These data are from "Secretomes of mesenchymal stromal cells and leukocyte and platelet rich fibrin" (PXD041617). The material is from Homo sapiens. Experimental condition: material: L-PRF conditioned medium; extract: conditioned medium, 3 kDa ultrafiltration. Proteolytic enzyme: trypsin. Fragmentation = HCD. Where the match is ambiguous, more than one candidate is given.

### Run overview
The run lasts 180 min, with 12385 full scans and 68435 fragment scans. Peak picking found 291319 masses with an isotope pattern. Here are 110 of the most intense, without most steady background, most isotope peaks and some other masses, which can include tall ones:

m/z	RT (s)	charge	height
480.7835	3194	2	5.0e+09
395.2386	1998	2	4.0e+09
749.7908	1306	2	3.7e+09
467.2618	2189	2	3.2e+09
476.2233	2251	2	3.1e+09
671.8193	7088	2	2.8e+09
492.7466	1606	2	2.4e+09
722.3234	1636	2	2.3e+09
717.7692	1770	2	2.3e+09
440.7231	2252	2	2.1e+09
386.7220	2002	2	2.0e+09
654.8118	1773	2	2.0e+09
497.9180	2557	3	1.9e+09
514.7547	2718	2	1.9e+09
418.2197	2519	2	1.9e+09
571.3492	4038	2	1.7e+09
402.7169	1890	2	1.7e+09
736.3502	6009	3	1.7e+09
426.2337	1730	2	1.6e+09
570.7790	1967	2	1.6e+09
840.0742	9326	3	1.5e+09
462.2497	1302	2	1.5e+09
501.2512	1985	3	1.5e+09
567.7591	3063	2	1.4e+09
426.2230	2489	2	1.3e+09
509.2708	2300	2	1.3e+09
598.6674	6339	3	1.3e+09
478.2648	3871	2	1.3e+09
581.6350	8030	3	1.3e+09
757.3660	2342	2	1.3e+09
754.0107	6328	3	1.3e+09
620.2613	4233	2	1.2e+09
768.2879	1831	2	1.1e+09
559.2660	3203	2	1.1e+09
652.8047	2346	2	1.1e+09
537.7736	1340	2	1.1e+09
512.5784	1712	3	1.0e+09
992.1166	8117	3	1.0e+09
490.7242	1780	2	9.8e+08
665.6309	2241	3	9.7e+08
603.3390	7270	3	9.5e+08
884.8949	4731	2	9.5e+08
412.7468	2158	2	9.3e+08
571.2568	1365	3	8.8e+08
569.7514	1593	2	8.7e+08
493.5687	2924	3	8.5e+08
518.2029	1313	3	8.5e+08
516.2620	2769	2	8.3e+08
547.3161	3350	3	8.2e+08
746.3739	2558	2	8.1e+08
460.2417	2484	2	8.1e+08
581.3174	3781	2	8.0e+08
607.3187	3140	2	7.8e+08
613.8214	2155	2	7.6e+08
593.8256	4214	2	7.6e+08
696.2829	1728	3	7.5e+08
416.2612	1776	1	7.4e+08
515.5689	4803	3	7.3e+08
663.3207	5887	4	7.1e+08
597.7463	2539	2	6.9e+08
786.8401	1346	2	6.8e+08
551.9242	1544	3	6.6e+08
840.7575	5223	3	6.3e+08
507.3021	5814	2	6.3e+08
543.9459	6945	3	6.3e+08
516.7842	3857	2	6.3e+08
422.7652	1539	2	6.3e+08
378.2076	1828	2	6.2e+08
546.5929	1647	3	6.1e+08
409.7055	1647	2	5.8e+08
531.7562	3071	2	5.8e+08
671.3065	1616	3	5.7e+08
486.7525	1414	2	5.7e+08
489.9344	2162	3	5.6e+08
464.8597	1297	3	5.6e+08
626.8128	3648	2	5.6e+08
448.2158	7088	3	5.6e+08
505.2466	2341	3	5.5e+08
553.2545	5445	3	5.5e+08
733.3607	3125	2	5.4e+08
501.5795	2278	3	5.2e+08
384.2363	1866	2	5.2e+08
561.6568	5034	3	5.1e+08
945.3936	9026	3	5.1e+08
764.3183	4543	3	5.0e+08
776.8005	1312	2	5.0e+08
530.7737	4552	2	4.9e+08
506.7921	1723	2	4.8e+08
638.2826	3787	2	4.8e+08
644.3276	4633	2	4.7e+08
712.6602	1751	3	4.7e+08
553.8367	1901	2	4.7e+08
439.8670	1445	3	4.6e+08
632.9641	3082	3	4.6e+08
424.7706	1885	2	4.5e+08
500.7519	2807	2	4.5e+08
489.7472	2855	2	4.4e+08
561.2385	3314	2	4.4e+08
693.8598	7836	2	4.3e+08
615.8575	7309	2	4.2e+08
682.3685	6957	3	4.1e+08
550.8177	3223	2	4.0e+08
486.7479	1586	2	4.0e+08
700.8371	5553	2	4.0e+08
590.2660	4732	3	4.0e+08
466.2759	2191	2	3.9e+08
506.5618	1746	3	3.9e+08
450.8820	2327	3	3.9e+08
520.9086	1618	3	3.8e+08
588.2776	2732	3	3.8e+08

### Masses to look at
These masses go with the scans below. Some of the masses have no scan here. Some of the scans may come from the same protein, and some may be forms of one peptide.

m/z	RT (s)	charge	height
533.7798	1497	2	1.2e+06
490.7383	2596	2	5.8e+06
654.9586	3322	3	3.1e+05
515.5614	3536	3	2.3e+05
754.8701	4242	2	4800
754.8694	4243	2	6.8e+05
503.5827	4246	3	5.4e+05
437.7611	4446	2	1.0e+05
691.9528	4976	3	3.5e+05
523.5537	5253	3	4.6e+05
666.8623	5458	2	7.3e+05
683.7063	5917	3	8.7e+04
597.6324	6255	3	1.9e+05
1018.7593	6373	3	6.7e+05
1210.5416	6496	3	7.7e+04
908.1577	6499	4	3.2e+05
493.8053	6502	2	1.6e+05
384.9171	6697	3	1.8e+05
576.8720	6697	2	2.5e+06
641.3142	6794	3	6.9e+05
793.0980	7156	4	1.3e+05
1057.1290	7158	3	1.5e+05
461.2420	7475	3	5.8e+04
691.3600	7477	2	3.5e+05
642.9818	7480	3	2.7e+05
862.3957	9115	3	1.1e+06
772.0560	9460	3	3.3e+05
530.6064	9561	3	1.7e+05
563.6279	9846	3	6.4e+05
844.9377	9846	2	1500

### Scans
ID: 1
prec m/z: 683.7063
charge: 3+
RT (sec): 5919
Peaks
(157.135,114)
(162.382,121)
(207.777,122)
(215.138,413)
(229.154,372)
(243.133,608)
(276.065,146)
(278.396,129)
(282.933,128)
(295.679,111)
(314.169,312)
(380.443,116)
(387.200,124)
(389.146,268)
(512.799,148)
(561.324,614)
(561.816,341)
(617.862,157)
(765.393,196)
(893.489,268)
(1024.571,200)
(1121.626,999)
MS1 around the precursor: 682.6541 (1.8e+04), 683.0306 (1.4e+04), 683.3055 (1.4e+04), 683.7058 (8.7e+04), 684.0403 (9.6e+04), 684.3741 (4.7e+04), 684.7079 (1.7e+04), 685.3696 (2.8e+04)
Labelled peaks: {"215.14": "b_2", "229.15": "y_2-NH3", "243.13": "EL internal", "512.80": "y_9(2+)", "561.32": "y_10(2+)", "1024.57": "y_9", "1121.63": "y_10"}
Rank 1: LTELLENDPSVRAIHDVK 0.60; other 0.40
Protein: Proton-coupled zinc antiporter SLC30A9, mitochondrial (SLC30A9, Q6PML9), if the peptide is right

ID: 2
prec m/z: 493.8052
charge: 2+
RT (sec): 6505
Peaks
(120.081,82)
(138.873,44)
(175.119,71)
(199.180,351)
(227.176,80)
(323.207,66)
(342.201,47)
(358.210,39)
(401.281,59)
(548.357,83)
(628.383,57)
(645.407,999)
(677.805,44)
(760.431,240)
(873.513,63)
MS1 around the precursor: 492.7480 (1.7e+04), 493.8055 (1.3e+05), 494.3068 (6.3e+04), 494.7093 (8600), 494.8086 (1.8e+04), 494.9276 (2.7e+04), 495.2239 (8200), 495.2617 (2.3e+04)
Labelled peaks: {"120.08": "Imm-F", "175.12": "y_1", "199.18": "a_2", "227.18": "b_2", "323.21": "y_5(2+)", "342.20": "b_3", "358.21": "PFI internal", "401.28": "y_3", "548.36": "y_4", "628.38": "y_5-NH3", "645.41": "y_5", "760.43": "y_6", "873.51": "y_7"}
Rank 1: ILDPFIIR 0.99
Protein: Type 2 lactosamine alpha-2,3-sialyltransferase (ST3GAL6, Q9Y274)

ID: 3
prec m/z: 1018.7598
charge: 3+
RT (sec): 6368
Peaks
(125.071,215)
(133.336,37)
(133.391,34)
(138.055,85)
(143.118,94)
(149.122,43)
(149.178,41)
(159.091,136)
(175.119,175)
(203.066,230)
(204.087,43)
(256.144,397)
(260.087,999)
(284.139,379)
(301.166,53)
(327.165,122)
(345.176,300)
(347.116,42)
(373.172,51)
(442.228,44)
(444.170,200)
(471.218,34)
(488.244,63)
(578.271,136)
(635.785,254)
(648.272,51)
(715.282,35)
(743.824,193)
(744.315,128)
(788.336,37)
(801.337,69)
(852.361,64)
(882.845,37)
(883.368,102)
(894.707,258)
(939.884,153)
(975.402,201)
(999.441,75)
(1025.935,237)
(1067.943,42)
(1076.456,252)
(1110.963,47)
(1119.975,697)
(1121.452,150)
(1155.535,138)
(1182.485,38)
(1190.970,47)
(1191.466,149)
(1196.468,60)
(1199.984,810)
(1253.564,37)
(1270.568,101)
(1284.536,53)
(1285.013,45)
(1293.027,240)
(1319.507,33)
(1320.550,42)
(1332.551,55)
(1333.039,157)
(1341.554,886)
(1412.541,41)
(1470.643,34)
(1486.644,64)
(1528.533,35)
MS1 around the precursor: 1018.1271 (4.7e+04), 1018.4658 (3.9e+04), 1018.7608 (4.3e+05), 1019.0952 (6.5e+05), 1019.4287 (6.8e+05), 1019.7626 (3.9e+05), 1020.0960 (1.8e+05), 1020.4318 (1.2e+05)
Labelled peaks: {"159.09": "Imm-W", "175.12": "y_1", "203.07": "b_2", "256.14": "PW-CO internal", "260.09": "b_3", "284.14": "PW internal", "345.18": "a_4", "347.12": "WC(cam) internal", "373.17": "b_4", "444.17": "PWC(cam) internal", "471.22": "y_4-NH3", "488.24": "y_4", "578.27": "y_9(2+)", "635.79": "y_10(2+)", "648.27": "y_5", "743.82": "y_12(2+)", "801.34": "y_13(2+)", "852.36": "y_7", "939.88": "y_15(2+)", "975.40": "y_16(2+)", "999.44": "y_8", "1025.94": "y_17(2+)", "1067.94": "y_18-NH3(2+)", "1076.46": "y_18(2+)", "1110.96": "y_19-H2O(2+)", "1119.98": "y_19(2+)", "1121.45": "b_20-H2O(2+)", "1155.54": "y_9", "1190.97": "y_20-H2O(2+)", "1191.47": "y_20-NH3(2+)", "1199.98": "y_20(2+)", "1270.57": "y_10", "1293.03": "y_21(2+)", "1332.55": "b_23(2+)", "1333.04": "y_22-NH3(2+)", "1341.55": "y_22(2+)", "1486.64": "y_12"}
Rank 1: SDGLPWC(cam)STTANYDTDDRFGFC(cam)PSER 0.99
Protein: Matrix metalloproteinase-9 (MMP9, P14780)

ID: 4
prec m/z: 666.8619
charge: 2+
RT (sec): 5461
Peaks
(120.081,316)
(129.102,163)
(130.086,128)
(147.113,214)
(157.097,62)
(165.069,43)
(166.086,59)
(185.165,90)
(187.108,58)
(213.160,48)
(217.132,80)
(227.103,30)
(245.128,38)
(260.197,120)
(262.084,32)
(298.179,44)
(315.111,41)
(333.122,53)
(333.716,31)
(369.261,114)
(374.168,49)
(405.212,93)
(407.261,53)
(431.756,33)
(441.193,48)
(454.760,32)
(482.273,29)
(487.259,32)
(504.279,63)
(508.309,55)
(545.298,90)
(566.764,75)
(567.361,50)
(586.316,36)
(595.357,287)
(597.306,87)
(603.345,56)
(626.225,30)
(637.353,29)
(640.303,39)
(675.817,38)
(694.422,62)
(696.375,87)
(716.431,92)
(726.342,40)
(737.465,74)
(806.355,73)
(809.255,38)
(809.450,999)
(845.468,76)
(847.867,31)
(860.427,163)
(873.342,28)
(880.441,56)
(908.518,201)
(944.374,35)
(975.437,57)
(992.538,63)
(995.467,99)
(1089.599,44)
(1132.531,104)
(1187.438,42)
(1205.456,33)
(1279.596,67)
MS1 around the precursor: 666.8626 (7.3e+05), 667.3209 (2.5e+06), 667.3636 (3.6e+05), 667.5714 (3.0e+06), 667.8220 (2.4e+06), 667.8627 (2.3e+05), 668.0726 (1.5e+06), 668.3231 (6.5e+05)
Labelled peaks: {"120.08": "Imm-F", "129.10": "a_2", "130.09": "y_1-NH3", "147.11": "y_1", "157.10": "b_2", "374.17": "PFE internal", "405.21": "y_4", "487.26": "y_5-NH3", "504.28": "y_5", "545.30": "y_10(2+)", "586.32": "y_6-NH3", "603.35": "y_6", "716.43": "y_7", "845.47": "y_8", "992.54": "y_9", "1089.60": "y_10"}
Rank 1: VGSPFELVVSGNK 0.99
Protein: CD109 antigen (CD109, Q6YHK3)
Another precursor seems to contribute: LVRPEVDVM(ox)C(cam)TAFHDNEETFLK (4+, m/z 667.32): b_2 213.16, y_2 260.20, b_3 369.26, y_4 508.31, b_5 595.36, y_5 637.35, b_6 694.42, b_7 809.45, y_7 880.44, b_8 908.52, y_8 995.47, y_9 1132.53, y_10 1279.60

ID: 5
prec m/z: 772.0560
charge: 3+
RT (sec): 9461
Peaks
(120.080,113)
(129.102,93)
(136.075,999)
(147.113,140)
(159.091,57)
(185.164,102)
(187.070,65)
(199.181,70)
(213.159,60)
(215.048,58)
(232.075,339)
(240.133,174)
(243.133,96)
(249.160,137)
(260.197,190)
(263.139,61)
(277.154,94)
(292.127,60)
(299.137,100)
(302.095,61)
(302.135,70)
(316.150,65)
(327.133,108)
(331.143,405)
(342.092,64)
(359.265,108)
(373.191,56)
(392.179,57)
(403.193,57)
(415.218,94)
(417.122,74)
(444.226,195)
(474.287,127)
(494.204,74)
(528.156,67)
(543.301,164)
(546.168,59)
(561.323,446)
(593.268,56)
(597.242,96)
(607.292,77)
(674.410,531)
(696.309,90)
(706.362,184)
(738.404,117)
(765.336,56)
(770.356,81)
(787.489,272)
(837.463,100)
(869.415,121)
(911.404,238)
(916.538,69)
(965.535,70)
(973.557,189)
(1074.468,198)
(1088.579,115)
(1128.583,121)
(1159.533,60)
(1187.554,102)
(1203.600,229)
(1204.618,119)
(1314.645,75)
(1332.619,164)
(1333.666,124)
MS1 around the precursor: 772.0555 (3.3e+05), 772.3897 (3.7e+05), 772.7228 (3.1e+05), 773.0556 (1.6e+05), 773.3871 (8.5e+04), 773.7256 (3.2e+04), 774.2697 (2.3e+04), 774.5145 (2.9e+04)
Labelled peaks: {"129.10": "y_1-H2O", "136.08": "Imm-Y", "147.11": "y_1", "185.16": "VI-CO internal", "187.07": "GE internal", "213.16": "VI internal", "232.08": "b_2", "243.13": "IE internal", "249.16": "YI-CO internal", "260.20": "y_2", "263.14": "VY internal", "277.15": "YI internal", "299.14": "YY-CO internal", "302.10": "DGE internal", "302.14": "SDV internal", "316.15": "ISD internal", "327.13": "YY internal", "331.14": "b_3", "359.27": "y_3", "373.19": "C(cam)VI internal", "415.22": "ISDV internal", "417.12": "EDDG internal", "444.23": "b_4", "474.29": "y_4", "543.30": "b_5", "561.32": "y_5", "674.41": "y_6", "706.36": "b_6", "787.49": "y_7", "869.42": "b_7", "916.54": "y_8", "973.56": "y_9", "1088.58": "y_10", "1203.60": "y_11", "1314.65": "y_12-H2O"}
Rank 1: AC(cam)VIVYYIEDDGEIISDVLK 0.99
Protein: CD109 antigen (CD109, Q6YHK3)

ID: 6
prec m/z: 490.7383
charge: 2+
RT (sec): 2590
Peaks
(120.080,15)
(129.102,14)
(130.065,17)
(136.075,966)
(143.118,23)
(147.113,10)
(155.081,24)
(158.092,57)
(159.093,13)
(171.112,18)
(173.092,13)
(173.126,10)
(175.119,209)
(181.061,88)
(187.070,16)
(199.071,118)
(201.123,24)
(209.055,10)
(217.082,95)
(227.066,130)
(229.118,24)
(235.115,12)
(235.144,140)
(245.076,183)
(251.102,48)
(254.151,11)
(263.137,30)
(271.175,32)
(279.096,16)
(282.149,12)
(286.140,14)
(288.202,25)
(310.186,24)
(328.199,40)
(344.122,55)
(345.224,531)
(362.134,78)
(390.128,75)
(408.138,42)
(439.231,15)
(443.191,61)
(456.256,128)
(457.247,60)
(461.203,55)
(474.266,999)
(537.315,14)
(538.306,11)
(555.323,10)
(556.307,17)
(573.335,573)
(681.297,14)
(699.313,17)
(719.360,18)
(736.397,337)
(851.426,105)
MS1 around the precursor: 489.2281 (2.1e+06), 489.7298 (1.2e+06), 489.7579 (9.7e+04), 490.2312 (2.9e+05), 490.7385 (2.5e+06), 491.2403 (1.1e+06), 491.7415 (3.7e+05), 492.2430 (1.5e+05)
Labelled peaks: {"136.08": "Imm-Y", "143.12": "GL-CO internal", "158.09": "y_1-NH3", "159.09": "y_1-NH3 iso1", "171.11": "GL internal", "175.12": "y_1", "187.07": "EG internal", "201.12": "VE-CO internal", "217.08": "a_2", "227.07": "b_2-H2O", "229.12": "VE internal", "235.14": "YV-CO internal", "245.08": "b_2", "251.10": "DY-CO internal", "263.14": "YV internal", "271.18": "y_2-NH3", "279.10": "DY internal", "286.14": "VEG internal", "288.20": "y_2", "328.20": "y_3-NH3", "345.22": "y_3", "390.13": "b_3-H2O", "408.14": "b_3", "456.26": "y_4-H2O", "474.27": "y_4", "555.32": "y_5-H2O", "556.31": "y_5-NH3", "573.34": "y_5", "736.40": "y_6", "851.43": "y_7"}
Rank 1: EDYVEGLR 0.99
Protein: Myosin light polypeptide 6 (MYL6, P60660)

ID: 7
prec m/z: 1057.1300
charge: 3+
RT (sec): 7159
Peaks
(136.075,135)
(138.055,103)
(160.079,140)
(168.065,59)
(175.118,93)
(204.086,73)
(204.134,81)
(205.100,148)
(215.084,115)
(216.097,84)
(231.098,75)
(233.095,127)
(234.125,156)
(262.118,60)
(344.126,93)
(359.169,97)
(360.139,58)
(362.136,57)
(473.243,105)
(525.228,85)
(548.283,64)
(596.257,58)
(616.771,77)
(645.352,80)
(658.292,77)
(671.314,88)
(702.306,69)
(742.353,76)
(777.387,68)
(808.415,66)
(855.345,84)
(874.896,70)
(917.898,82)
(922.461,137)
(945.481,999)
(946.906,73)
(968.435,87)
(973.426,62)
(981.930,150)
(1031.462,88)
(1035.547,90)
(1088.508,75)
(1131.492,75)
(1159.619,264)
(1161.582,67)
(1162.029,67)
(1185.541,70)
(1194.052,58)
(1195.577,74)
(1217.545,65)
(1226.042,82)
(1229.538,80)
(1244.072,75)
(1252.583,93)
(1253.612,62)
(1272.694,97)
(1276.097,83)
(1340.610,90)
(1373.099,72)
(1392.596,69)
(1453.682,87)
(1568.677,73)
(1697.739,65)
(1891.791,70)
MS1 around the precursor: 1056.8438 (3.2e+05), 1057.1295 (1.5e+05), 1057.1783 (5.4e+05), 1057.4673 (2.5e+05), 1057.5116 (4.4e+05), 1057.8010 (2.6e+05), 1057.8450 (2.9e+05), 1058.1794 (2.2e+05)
Labelled peaks: {"136.08": "Imm-Y", "175.12": "y_1", "205.10": "a_2", "215.08": "b_2-H2O", "233.10": "b_2", "344.13": "b_3-H2O", "360.14": "TEE internal", "362.14": "b_3", "645.35": "y_5", "808.42": "y_6", "917.90": "y_15(2+)", "922.46": "y_7", "973.43": "y_17-NH3(2+)", "981.93": "y_17(2+)", "1031.46": "y_18(2+)", "1035.55": "y_8", "1195.58": "y_9", "1217.55": "y_21-NH3(2+)", "1226.04": "y_21(2+)", "1252.58": "y_10", "1453.68": "y_12", "1568.68": "y_13", "1697.74": "y_14", "1891.79": "y_16"}
Rank 1: MTEEEVEM(ox)LVAGHEDSNGC(cam)INYEELVR 0.99
Protein: a variant or close relative of Myosin light polypeptide 6 (MYL6, P60660)
Another precursor seems to contribute: NFPPSQDASGDLYTTSSQLTLPATQC(cam)LAGK (3+, m/z 1056.84): y_2 204.13, b_2 262.12, b_3 359.17, y_5 548.28, b_6 671.31, y_7 777.39, y_9 945.48, b_12 1229.54, y_12 1272.69, b_13 1392.60

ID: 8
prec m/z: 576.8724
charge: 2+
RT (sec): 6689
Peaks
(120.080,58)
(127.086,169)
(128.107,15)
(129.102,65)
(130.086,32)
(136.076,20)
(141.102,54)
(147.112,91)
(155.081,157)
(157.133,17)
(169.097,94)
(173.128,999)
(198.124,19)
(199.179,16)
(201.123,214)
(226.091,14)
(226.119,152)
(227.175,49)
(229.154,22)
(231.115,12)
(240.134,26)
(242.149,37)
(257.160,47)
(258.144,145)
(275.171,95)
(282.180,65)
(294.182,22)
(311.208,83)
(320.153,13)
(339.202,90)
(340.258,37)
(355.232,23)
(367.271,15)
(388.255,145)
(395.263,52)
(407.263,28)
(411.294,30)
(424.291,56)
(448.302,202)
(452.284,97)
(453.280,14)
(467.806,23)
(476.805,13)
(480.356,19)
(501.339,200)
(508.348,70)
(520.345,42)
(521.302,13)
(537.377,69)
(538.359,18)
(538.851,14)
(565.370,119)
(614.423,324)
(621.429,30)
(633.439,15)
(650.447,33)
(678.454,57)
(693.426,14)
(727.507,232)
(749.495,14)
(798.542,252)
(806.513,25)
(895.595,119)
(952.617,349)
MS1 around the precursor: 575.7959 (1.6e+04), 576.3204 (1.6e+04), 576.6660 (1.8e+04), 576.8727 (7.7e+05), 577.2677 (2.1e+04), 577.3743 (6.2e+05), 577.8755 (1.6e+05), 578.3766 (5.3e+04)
Labelled peaks: {"127.09": "GP-CO internal", "129.10": "y_1-H2O", "130.09": "y_1-NH3", "141.10": "PA-CO internal", "147.11": "y_1", "155.08": "GP internal", "169.10": "PA internal", "173.13": "a_2", "199.18": "LL-CO internal", "201.12": "b_2", "226.12": "GPA internal", "227.18": "LL internal", "240.13": "b_3-H2O", "242.15": "LQ internal", "257.16": "y_2-H2O", "258.14": "b_3", "275.17": "y_2", "282.18": "PAL internal", "339.20": "LGPA internal", "340.26": "LLL internal", "355.23": "LLQ internal", "388.26": "y_3", "395.26": "PALL internal", "411.29": "ALLL internal", "448.30": "y_8(2+)", "501.34": "y_4", "508.35": "PALLL internal", "521.30": "b_6-H2O", "614.42": "y_5", "621.43": "PALLLL internal", "727.51": "y_6", "798.54": "y_7", "895.60": "y_8", "952.62": "y_9"}
Rank 1: SLGPALLLLQK 0.99
Protein: Matrix metalloproteinase-9 (MMP9, P14780)

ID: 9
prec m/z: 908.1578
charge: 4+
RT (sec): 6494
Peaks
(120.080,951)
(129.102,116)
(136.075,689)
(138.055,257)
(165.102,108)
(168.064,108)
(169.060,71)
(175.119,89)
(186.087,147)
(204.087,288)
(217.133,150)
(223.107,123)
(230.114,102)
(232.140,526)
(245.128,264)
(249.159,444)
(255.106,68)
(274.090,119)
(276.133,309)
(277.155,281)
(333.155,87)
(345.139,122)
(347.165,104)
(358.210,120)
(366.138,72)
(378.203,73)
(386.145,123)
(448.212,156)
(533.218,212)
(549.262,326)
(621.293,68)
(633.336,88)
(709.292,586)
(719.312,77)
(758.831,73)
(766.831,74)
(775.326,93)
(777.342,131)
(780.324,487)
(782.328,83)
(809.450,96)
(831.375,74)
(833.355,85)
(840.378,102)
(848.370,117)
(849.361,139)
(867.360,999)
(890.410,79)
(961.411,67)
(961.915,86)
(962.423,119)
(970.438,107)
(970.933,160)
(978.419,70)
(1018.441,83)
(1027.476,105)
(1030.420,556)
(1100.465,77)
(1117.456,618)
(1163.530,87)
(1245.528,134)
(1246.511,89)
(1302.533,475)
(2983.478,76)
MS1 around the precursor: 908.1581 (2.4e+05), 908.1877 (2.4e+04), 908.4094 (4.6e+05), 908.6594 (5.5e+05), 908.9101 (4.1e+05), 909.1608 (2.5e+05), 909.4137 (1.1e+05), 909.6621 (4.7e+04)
Labelled peaks: {"120.08": "Imm-F", "136.08": "Imm-Y", "175.12": "y_1", "186.09": "NA internal", "217.13": "FP-CO internal", "230.11": "TQ internal", "232.14": "y_2", "245.13": "FP internal", "249.16": "a_2", "276.13": "QF internal", "277.16": "b_2", "333.16": "FQG internal", "345.14": "TQD internal", "347.17": "y_3", "358.21": "PFI internal", "378.20": "b_3", "386.15": "PC(cam)Q internal", "448.21": "y_4", "533.22": "PC(cam)QF internal", "549.26": "y_5", "621.29": "b_5", "633.34": "PFIFQ internal", "709.29": "y_6", "775.33": "b_7-NH3", "777.34": "PC(cam)QFPF internal", "780.32": "y_7", "848.37": "b_15(2+)", "849.36": "y_8-H2O", "867.36": "y_8", "961.92": "b_17-NH3(2+)", "962.42": "b_17-NH3(2+) iso1", "970.44": "b_17(2+)", "970.93": "b_17(2+) iso1", "978.42": "b_9", "1030.42": "y_9", "1117.46": "y_10", "1163.53": "b_11", "1245.53": "y_11", "1302.53": "y_12"}
Rank 1: LYTQDGNADGKPC(cam)QFPFIFQGQSYSAC(cam)TTDGR 0.99
Protein: Matrix metalloproteinase-9 (MMP9, P14780)

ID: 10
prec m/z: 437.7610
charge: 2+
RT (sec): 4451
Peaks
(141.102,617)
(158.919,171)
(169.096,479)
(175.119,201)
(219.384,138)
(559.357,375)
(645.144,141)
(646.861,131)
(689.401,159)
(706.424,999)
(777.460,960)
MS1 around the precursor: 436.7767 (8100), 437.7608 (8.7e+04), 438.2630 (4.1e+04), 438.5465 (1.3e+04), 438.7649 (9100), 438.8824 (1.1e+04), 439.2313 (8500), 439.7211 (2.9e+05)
Labelled peaks: {"141.10": "a_2", "169.10": "b_2", "175.12": "y_1", "559.36": "y_5", "689.40": "y_6-NH3", "706.42": "y_6", "777.46": "y_7"}
Rank 1: PAFASLLR 0.99
Protein: Type 2 lactosamine alpha-2,3-sialyltransferase (ST3GAL6, Q9Y274)

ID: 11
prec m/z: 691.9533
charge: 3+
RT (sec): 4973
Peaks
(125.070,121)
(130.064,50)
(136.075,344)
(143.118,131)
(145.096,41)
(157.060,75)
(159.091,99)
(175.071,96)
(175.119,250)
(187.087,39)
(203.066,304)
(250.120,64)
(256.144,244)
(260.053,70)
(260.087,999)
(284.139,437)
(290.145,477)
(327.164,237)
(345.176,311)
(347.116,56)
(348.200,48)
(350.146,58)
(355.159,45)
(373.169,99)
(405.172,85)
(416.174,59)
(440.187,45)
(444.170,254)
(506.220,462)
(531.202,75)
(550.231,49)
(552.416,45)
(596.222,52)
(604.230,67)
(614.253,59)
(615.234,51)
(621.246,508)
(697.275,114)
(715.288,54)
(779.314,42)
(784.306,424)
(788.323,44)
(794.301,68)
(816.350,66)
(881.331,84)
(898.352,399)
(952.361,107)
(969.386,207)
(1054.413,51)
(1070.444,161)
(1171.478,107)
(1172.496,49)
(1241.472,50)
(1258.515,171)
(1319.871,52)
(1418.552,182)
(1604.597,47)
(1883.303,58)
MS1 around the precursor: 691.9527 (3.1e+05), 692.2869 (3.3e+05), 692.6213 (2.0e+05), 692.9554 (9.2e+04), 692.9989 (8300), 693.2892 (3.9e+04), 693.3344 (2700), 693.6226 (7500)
Against scan 3, the neutral mass is about 980.42 Da lighter. Shared peaks include that scan's b_2, b_3, b_4 and y_1. Shifted by that mass: that scan's y_10 to 290.15 (y_2 here), y_12 to 506.22 (y_4 here).
Labelled peaks: {"136.08": "Imm-Y", "159.09": "Imm-W", "175.07": "a_2", "175.12": "y_1", "203.07": "b_2", "256.14": "PW-CO internal", "260.09": "b_3", "284.14": "PW internal", "290.15": "y_2", "345.18": "a_4", "347.12": "WC(cam) internal", "355.16": "b_4-H2O", "373.17": "b_4", "405.17": "y_3", "444.17": "PWC(cam) internal", "506.22": "y_4", "531.20": "PWC(cam)S internal", "621.25": "y_5", "784.31": "y_6", "794.30": "y_13-NH3(2+)", "881.33": "y_7-NH3", "898.35": "y_7", "952.36": "y_8-NH3", "969.39": "y_8", "1070.44": "y_9", "1171.48": "y_10", "1258.52": "y_11", "1418.55": "y_12"}
Rank 1: SDGLPWC(cam)STTANYDTDDR 0.99
Protein: Matrix metalloproteinase-9 (MMP9, P14780)

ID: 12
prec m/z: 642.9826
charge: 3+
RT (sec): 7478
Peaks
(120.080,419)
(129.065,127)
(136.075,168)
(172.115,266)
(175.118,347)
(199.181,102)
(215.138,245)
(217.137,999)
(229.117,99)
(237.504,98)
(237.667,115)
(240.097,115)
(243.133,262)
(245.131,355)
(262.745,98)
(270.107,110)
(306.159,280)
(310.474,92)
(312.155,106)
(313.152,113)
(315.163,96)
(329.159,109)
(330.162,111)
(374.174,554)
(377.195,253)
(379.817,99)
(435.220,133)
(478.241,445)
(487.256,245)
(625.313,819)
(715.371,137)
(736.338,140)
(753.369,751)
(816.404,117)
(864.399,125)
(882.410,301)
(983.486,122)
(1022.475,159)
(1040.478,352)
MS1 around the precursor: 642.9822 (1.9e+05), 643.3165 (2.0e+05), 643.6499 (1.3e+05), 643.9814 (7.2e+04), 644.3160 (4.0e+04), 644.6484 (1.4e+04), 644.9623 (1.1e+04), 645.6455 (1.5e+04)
Labelled peaks: {"120.08": "Imm-F", "129.07": "AG internal", "175.12": "y_1", "215.14": "LE-CO internal", "217.14": "a_2", "229.12": "LD internal", "243.13": "LE internal", "245.13": "b_2", "306.16": "y_2", "312.16": "LDT-H2O internal", "330.16": "LDT internal", "374.17": "b_3", "377.20": "y_3", "478.24": "y_4", "487.26": "b_4", "625.31": "y_5", "715.37": "b_6", "736.34": "y_6-NH3", "753.37": "y_6", "864.40": "y_7-H2O", "882.41": "y_7", "1022.48": "y_9-H2O", "1040.48": "y_9"}
Rank 1: MLEILDTAGTEQFTAMR 0.99
Protein: Ras-related protein Rap-1b (RAP1B, P61224) (or a close relative)

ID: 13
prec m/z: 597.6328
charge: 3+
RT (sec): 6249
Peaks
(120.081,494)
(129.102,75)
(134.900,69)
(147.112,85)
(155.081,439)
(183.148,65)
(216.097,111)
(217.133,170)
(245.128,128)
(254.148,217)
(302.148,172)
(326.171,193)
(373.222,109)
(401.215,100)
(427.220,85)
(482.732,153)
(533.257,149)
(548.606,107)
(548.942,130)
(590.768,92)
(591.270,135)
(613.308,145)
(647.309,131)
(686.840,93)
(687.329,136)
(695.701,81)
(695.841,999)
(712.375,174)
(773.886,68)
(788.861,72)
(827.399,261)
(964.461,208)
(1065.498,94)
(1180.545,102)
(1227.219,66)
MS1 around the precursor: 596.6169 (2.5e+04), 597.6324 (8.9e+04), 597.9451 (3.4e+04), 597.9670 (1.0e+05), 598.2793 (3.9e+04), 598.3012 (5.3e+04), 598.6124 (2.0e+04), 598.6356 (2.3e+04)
Labelled peaks: {"120.08": "Imm-F", "155.08": "PG internal", "217.13": "a_2", "245.13": "b_2", "254.15": "PGV internal", "302.15": "b_3", "326.17": "PLD internal", "373.22": "a_4", "401.22": "b_4", "427.22": "PLDT internal", "482.73": "y_7(2+)", "533.26": "y_8(2+)", "548.61": "y_14(3+)", "548.94": "y_14(3+) iso1", "590.77": "y_9(2+)", "613.31": "y_4", "647.31": "y_10(2+)", "686.84": "y_11-H2O(2+)", "687.33": "y_11-NH3(2+)", "695.84": "y_11(2+)", "712.38": "y_5", "773.89": "y_13(2+)", "827.40": "y_6", "964.46": "y_7", "1065.50": "y_8", "1180.55": "y_9"}
Rank 1: FPGVPLDTHDVFQYR 0.99
Protein: Matrix metalloproteinase-9 (MMP9, P14780)

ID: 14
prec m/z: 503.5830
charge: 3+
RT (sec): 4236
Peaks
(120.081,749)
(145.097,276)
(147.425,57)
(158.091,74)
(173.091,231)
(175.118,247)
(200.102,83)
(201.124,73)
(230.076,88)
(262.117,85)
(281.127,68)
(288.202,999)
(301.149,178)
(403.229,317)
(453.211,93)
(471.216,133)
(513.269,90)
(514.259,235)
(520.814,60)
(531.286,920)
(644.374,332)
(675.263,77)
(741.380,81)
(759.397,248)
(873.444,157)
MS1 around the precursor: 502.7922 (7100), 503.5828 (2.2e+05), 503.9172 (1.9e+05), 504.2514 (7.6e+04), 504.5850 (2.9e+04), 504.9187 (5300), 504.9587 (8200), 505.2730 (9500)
Labelled peaks: {"120.08": "Imm-F", "145.10": "a_2", "158.09": "y_1-NH3", "173.09": "b_2", "175.12": "y_1", "200.10": "AQ internal", "230.08": "ND internal", "262.12": "FN internal", "288.20": "y_2", "301.15": "b_3", "403.23": "y_3", "471.22": "b_5-H2O", "514.26": "y_4-NH3", "531.29": "y_4", "644.37": "y_5", "741.38": "y_6-H2O", "759.40": "y_6", "873.44": "y_7"}
Rank 1: TAQSTFNDLQDLR 0.99
Protein: Ras-related protein Rap-1b (RAP1B, P61224) (or a close relative)

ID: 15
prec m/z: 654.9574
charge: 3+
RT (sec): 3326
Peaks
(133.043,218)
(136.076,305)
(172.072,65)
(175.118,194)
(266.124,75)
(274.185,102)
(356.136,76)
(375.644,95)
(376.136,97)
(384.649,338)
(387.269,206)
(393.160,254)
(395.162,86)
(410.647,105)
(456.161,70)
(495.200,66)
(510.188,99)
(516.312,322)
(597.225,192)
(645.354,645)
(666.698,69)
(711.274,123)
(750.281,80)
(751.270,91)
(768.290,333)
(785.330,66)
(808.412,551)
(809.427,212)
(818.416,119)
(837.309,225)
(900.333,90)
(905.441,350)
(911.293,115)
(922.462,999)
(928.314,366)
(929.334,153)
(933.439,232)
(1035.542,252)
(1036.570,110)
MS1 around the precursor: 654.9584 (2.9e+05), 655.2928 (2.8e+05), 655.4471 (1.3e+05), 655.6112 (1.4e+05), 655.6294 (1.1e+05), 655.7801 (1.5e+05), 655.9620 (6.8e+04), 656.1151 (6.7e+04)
Against scan 7, the neutral mass is about 1206.52 Da lighter. Recurring here: that scan's y_1, y_5, y_6, y_7 and y_8.
Labelled peaks: {"133.04": "Imm-C(cam)", "136.08": "Imm-Y", "172.07": "NG internal", "175.12": "y_1", "266.12": "b_3", "274.19": "y_2", "356.14": "b_7(2+)", "375.64": "b_8-H2O(2+)", "376.14": "b_8-NH3(2+)", "384.65": "b_8(2+)", "387.27": "y_3", "395.16": "b_4", "510.19": "b_5", "516.31": "y_4", "597.23": "b_6", "645.35": "y_5", "711.27": "b_7", "750.28": "b_8-H2O", "751.27": "b_8-NH3", "768.29": "b_8", "808.41": "y_6", "905.44": "y_7-NH3", "911.29": "b_9-NH3", "922.46": "y_7", "928.31": "b_9", "1035.54": "y_8"}
Rank 1: AGHEDSNGC(cam)INYEELVR 0.99
Protein: a variant or close relative of Myosin light polypeptide 6 (MYL6, P60660)

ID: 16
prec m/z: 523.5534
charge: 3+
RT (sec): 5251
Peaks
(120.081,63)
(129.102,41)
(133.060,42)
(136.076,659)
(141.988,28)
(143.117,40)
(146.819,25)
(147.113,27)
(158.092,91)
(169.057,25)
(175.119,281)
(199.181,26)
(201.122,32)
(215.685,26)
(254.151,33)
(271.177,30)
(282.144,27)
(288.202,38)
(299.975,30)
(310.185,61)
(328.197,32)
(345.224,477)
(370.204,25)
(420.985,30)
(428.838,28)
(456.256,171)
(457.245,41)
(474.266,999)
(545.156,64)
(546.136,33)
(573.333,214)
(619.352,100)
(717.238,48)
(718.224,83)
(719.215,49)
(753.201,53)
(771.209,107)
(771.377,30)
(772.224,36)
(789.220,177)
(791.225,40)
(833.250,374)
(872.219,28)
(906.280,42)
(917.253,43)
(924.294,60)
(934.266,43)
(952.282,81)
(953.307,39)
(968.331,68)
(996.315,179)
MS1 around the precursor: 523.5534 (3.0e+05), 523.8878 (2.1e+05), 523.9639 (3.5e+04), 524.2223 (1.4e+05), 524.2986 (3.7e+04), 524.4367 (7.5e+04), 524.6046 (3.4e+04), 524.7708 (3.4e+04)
Compared with scan 6, the neutral mass is about 588.18 Da heavier. The peaks in common include that scan's y_1, y_2, y_3, y_4 and y_5. Moved by the same mass: scan 6's b_2 to 833.25 (b_7 here), b_3 to 996.32 (b_8 here).
Labelled peaks: {"136.08": "Imm-Y", "158.09": "y_1-NH3", "175.12": "y_1", "271.18": "y_2-NH3", "288.20": "y_2", "328.20": "y_3-NH3", "345.22": "y_3", "456.26": "y_4-H2O", "457.25": "y_4-NH3", "474.27": "y_4", "573.33": "y_5", "718.22": "b_6", "833.25": "b_7", "996.32": "b_8"}
Rank 1: DQGTYEDYVEGLR, carrying an aluminium ion in place of three protons (+23.958 Da) at an undetermined site 0.90
Protein: Myosin light polypeptide 6 (MYL6, P60660)

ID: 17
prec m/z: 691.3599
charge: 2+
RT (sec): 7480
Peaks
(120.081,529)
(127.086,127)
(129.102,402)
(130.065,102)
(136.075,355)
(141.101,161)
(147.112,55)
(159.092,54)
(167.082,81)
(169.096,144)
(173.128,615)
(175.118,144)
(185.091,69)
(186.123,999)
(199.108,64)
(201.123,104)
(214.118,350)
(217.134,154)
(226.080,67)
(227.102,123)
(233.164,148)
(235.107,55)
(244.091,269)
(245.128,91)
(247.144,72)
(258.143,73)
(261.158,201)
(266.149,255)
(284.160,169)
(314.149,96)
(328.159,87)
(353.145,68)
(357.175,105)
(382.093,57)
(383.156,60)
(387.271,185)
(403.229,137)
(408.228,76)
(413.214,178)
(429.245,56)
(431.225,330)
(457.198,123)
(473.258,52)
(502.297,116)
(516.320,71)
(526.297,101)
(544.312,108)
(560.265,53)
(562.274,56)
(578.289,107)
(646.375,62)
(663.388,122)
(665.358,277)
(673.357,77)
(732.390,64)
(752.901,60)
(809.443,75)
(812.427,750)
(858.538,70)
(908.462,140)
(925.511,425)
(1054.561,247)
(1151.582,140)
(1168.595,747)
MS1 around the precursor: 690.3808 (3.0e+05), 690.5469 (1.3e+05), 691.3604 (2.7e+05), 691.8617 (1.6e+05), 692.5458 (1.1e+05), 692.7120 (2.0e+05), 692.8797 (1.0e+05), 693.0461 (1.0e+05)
Labelled peaks: {"120.08": "Imm-F", "136.08": "Imm-Y", "175.12": "y_1", "186.12": "a_2", "214.12": "b_2", "226.08": "NE-H2O internal", "233.16": "IF-CO internal", "244.09": "NE internal", "261.16": "IF internal", "328.16": "b_3", "357.18": "NEI internal", "387.27": "y_3", "457.20": "b_4", "502.30": "y_4", "665.36": "y_5", "812.43": "y_6", "925.51": "y_7", "1054.56": "y_8", "1168.60": "y_9"}
Rank 1: NVNEIFYDLVR 0.99
Protein: Ras-related protein Rap-1b (RAP1B, P61224) (or a close relative)

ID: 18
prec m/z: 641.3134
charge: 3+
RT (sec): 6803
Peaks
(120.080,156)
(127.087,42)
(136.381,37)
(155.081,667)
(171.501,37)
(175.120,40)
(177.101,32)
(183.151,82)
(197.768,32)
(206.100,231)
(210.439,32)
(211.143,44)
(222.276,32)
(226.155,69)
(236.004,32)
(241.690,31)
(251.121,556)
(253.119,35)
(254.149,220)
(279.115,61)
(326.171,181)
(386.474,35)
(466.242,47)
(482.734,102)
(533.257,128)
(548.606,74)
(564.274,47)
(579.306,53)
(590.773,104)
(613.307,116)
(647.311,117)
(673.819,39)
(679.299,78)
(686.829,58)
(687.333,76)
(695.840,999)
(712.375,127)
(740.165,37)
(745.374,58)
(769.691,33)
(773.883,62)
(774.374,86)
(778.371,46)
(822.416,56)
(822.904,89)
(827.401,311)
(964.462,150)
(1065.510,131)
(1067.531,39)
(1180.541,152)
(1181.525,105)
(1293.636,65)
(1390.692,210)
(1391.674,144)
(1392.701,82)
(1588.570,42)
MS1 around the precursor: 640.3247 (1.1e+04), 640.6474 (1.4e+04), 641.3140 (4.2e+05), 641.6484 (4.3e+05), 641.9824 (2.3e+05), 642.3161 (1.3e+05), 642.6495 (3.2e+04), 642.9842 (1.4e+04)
Relative to scan 13, this peptide measures about 131.04 Da heavier. Shared peaks include scan 13's y_8, y_8(2+), y_9, y_9(2+), y_10(2+), y_11(2+), y_13(2+) and y_14(3+).
Labelled peaks: {"120.08": "Imm-F", "127.09": "PG-CO internal", "155.08": "PG internal", "175.12": "y_1", "183.15": "PL-CO internal", "211.14": "PL internal", "251.12": "a_2", "254.15": "PGV internal", "279.12": "b_2", "326.17": "PLD internal", "466.24": "y_3", "482.73": "y_7(2+)", "533.26": "y_8(2+)", "548.61": "y_14(3+)", "564.27": "PLDTH internal", "590.77": "y_9(2+)", "613.31": "y_4", "647.31": "y_10(2+)", "679.30": "PLDTHD internal", "686.83": "y_11-H2O(2+)", "687.33": "y_11-NH3(2+)", "695.84": "y_11(2+)", "712.38": "y_5", "745.37": "y_12(2+)", "773.88": "y_13(2+)", "822.42": "y_14(2+)", "827.40": "y_6", "964.46": "y_7", "1065.51": "y_8", "1180.54": "y_9"}
Rank 1: MFPGVPLDTHDVFQYR 0.99
Protein: Matrix metalloproteinase-9 (MMP9, P14780)

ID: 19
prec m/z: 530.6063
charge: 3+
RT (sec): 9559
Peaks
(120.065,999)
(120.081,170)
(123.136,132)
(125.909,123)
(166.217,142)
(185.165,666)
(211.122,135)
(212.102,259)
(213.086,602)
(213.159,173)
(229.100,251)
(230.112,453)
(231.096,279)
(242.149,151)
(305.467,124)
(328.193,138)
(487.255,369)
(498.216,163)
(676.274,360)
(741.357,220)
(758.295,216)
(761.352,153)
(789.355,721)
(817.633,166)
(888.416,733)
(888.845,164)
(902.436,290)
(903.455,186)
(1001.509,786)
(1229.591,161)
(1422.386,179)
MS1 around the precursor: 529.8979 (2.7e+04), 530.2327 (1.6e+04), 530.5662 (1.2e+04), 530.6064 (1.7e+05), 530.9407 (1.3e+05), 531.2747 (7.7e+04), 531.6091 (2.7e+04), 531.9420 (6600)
Labelled peaks: {"120.07": "y_1", "120.08": "Imm-F", "185.17": "a_2", "213.16": "b_2", "229.10": "PM internal", "230.11": "y_2-H2O", "231.10": "y_2-NH3", "242.15": "LQ internal", "328.19": "b_3", "741.36": "b_6", "888.42": "b_7", "1001.51": "b_8", "1229.59": "b_10"}
Rank 1: VLDFEHFLPMLQT 0.99
Protein: Myosin light polypeptide 6 (MYL6, P60660)

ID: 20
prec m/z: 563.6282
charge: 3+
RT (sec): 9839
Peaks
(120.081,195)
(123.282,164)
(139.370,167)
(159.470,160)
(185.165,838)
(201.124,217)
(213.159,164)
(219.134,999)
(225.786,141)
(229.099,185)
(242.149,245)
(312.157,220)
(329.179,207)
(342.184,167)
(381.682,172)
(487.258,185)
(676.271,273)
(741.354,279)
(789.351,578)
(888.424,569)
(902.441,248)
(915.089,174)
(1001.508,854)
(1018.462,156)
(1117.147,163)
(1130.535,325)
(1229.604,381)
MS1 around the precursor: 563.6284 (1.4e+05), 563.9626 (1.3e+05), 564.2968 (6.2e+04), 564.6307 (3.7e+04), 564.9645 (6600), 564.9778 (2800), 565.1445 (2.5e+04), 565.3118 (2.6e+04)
Relative to scan 19, this peptide measures about 99.07 Da heavier. The peaks in common include that scan's b_2, b_6, b_7, b_8 and b_10. Shifted by that mass: that scan's y_1 to 219.13 (y_2 here).
Labelled peaks: {"120.08": "Imm-F", "185.17": "a_2", "201.12": "y_2-H2O", "213.16": "b_2", "219.13": "y_2", "229.10": "PM internal", "242.15": "LQ internal", "329.18": "y_3-H2O", "342.18": "LPM internal", "741.35": "b_6", "888.42": "b_7", "1001.51": "b_8", "1229.60": "b_10"}
Rank 1: VLDFEHFLPMLQTV 0.90
Protein: Myosin light polypeptide 6 (MYL6, P60660)

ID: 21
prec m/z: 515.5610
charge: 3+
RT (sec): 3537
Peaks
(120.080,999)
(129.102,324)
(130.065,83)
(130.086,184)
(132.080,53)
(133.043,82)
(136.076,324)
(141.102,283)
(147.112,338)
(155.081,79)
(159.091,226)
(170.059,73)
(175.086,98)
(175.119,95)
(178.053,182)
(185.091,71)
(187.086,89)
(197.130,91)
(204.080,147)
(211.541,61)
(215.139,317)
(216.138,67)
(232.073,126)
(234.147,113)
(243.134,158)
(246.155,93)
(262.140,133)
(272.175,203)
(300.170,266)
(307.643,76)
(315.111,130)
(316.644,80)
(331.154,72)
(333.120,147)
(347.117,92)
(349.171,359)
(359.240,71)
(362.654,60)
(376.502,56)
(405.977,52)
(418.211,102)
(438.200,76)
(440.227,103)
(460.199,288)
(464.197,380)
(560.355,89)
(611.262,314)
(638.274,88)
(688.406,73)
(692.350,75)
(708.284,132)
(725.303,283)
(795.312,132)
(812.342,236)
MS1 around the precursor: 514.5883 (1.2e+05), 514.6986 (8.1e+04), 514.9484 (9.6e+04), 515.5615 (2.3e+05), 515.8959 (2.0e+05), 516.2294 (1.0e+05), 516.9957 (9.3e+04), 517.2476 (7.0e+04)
Labelled peaks: {"120.08": "Imm-F", "129.10": "y_1-H2O", "130.09": "y_1-NH3", "133.04": "Imm-C(cam)", "147.11": "y_1", "159.09": "Imm-W", "204.08": "C(cam)A-CO internal", "232.07": "C(cam)A internal", "262.14": "y_2", "272.18": "a_2", "300.17": "b_2", "315.11": "C(cam)AT-H2O internal", "333.12": "C(cam)AT internal", "347.12": "WC(cam) internal", "349.17": "y_3", "460.20": "b_3", "464.20": "y_4", "611.26": "y_5", "708.28": "y_6-NH3", "725.30": "y_6", "795.31": "y_7-NH3", "812.34": "y_7"}
Rank 1: LWC(cam)ATTSNFDSDK 0.99
Protein: Matrix metalloproteinase-9 (MMP9, P14780)

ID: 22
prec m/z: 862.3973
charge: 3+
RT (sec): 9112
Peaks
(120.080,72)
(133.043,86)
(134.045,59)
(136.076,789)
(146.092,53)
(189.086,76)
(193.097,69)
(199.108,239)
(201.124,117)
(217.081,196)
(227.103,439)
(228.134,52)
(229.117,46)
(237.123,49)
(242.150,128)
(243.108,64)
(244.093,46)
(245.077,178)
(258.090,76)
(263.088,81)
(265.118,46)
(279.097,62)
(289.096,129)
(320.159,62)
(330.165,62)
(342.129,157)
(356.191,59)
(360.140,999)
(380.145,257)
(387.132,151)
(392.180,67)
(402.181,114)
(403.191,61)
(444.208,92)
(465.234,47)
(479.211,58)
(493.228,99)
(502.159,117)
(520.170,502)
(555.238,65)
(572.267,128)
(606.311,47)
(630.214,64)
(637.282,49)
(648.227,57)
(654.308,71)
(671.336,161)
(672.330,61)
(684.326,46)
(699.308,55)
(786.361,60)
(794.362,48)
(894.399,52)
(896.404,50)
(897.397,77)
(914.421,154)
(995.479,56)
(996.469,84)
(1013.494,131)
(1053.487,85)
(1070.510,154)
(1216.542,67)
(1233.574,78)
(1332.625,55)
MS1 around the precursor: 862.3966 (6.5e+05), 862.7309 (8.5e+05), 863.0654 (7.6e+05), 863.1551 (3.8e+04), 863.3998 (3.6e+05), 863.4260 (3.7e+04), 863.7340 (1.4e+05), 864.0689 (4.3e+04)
Labelled peaks: {"133.04": "Imm-C(cam)", "134.05": "y_1", "136.08": "Imm-Y", "189.09": "a_2", "199.11": "PE-CO internal", "201.12": "VT internal", "217.08": "b_2", "227.10": "PE internal", "228.13": "LN internal", "229.12": "DI internal", "237.12": "TY-CO internal", "242.15": "LQ internal", "243.11": "NQ internal", "244.09": "DQ internal", "245.08": "y_2-H2O", "258.09": "C(cam)P internal", "263.09": "y_2", "265.12": "TY internal", "279.10": "YD internal", "289.10": "QC(cam) internal", "320.16": "VGY internal", "330.17": "b_3", "342.13": "y_3-H2O", "356.19": "LNQ internal", "360.14": "y_3", "380.15": "TYD internal", "387.13": "C(cam)PE internal", "392.18": "YDI internal", "402.18": "LQC(cam) internal", "444.21": "b_4", "479.21": "VTYD internal", "493.23": "TYDI internal", "502.16": "y_4-H2O", "520.17": "y_4", "555.24": "b_5-NH3", "572.27": "b_5", "630.21": "y_5-H2O", "648.23": "y_5", "654.31": "b_6-NH3", "671.34": "b_6", "786.36": "b_7", "896.40": "b_8-H2O", "897.40": "b_8-NH3", "914.42": "b_8", "995.48": "b_9-H2O", "996.47": "b_9-NH3", "1013.49": "b_9", "1053.49": "b_10-NH3", "1070.51": "b_10", "1216.54": "b_11-NH3", "1233.57": "b_11"}
Rank 1: SELNQVDQVGYVTYDILQC(cam)PED 0.99
Protein: Matrix metalloproteinase-9 (MMP9, P14780)

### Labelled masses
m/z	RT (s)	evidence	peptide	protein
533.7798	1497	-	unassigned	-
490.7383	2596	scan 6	EDYVEGLR	MYL6
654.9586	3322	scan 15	AGHEDSNGC(cam)INYEELVR	a variant or close relative of MYL6
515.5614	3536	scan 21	LWC(cam)ATTSNFDSDK	MMP9
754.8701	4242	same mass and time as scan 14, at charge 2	TAQSTFNDLQDLR	RAP1B (or a close relative)
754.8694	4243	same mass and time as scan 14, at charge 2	TAQSTFNDLQDLR	RAP1B (or a close relative)
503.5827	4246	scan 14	TAQSTFNDLQDLR	RAP1B (or a close relative)
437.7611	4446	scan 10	PAFASLLR	ST3GAL6
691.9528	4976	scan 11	SDGLPWC(cam)STTANYDTDDR	MMP9
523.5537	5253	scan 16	DQGTYEDYVEGLR, carrying an aluminium ion in place of three protons (+23.958 Da) at an undetermined site	MYL6
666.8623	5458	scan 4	VGSPFELVVSGNK	CD109
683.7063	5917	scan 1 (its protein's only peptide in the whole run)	LTELLENDPSVRAIHDVK (uncertain)	SLC30A9, if the peptide is right (rests on one peptide)
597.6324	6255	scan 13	FPGVPLDTHDVFQYR	MMP9
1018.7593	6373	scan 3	SDGLPWC(cam)STTANYDTDDRFGFC(cam)PSER	MMP9
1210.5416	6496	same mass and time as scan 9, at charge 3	LYTQDGNADGKPC(cam)QFPFIFQGQSYSAC(cam)TTDGR	MMP9
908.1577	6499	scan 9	LYTQDGNADGKPC(cam)QFPFIFQGQSYSAC(cam)TTDGR	MMP9
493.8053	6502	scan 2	ILDPFIIR	ST3GAL6
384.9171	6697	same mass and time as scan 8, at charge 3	SLGPALLLLQK	MMP9
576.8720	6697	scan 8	SLGPALLLLQK	MMP9
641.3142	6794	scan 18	MFPGVPLDTHDVFQYR	MMP9
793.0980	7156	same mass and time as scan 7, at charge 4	MTEEEVEM(ox)LVAGHEDSNGC(cam)INYEELVR	a variant or close relative of MYL6
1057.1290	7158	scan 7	MTEEEVEM(ox)LVAGHEDSNGC(cam)INYEELVR	a variant or close relative of MYL6
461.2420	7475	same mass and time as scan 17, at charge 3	NVNEIFYDLVR	RAP1B (or a close relative)
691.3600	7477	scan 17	NVNEIFYDLVR	RAP1B (or a close relative)
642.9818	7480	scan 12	MLEILDTAGTEQFTAMR	RAP1B (or a close relative)
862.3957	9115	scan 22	SELNQVDQVGYVTYDILQC(cam)PED	MMP9
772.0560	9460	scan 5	AC(cam)VIVYYIEDDGEIISDVLK	CD109
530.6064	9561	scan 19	VLDFEHFLPMLQT	MYL6
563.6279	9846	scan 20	VLDFEHFLPMLQTV	MYL6
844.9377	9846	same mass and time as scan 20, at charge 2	VLDFEHFLPMLQTV	MYL6

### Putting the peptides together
- Scans 2 and 10: 2 peptides of Type 2 lactosamine alpha-2,3-sialyltransferase (ST3GAL6, Q9Y274). These scans cover residues 49-56 and 228-235 of its 331 residues.
- Scans 3, 8, 9, 11, 13, 18, 21 and 22: 8 peptides of Matrix metalloproteinase-9 (MMP9, P14780). These scans cover residues 66-76, 250-307, 371-383, 653-668 and 686-707 of its 707 residues.
- Scans 4 and 5: 2 peptides of CD109 antigen (CD109, Q6YHK3). These scans cover residues 479-491 and 529-548 of its 1445 residues.
- Scans 6, 7, 15, 16, 19 and 20: 6 peptides of Myosin light polypeptide 6 (MYL6, P60660) or of its close relatives.
- Scans 12, 14 and 17: 3 peptides of Ras-related protein Rap-1b (RAP1B, P61224). These scans cover residues 52-68, 85-97 and 153-163 of its 184 residues. Each could also come from a close relative.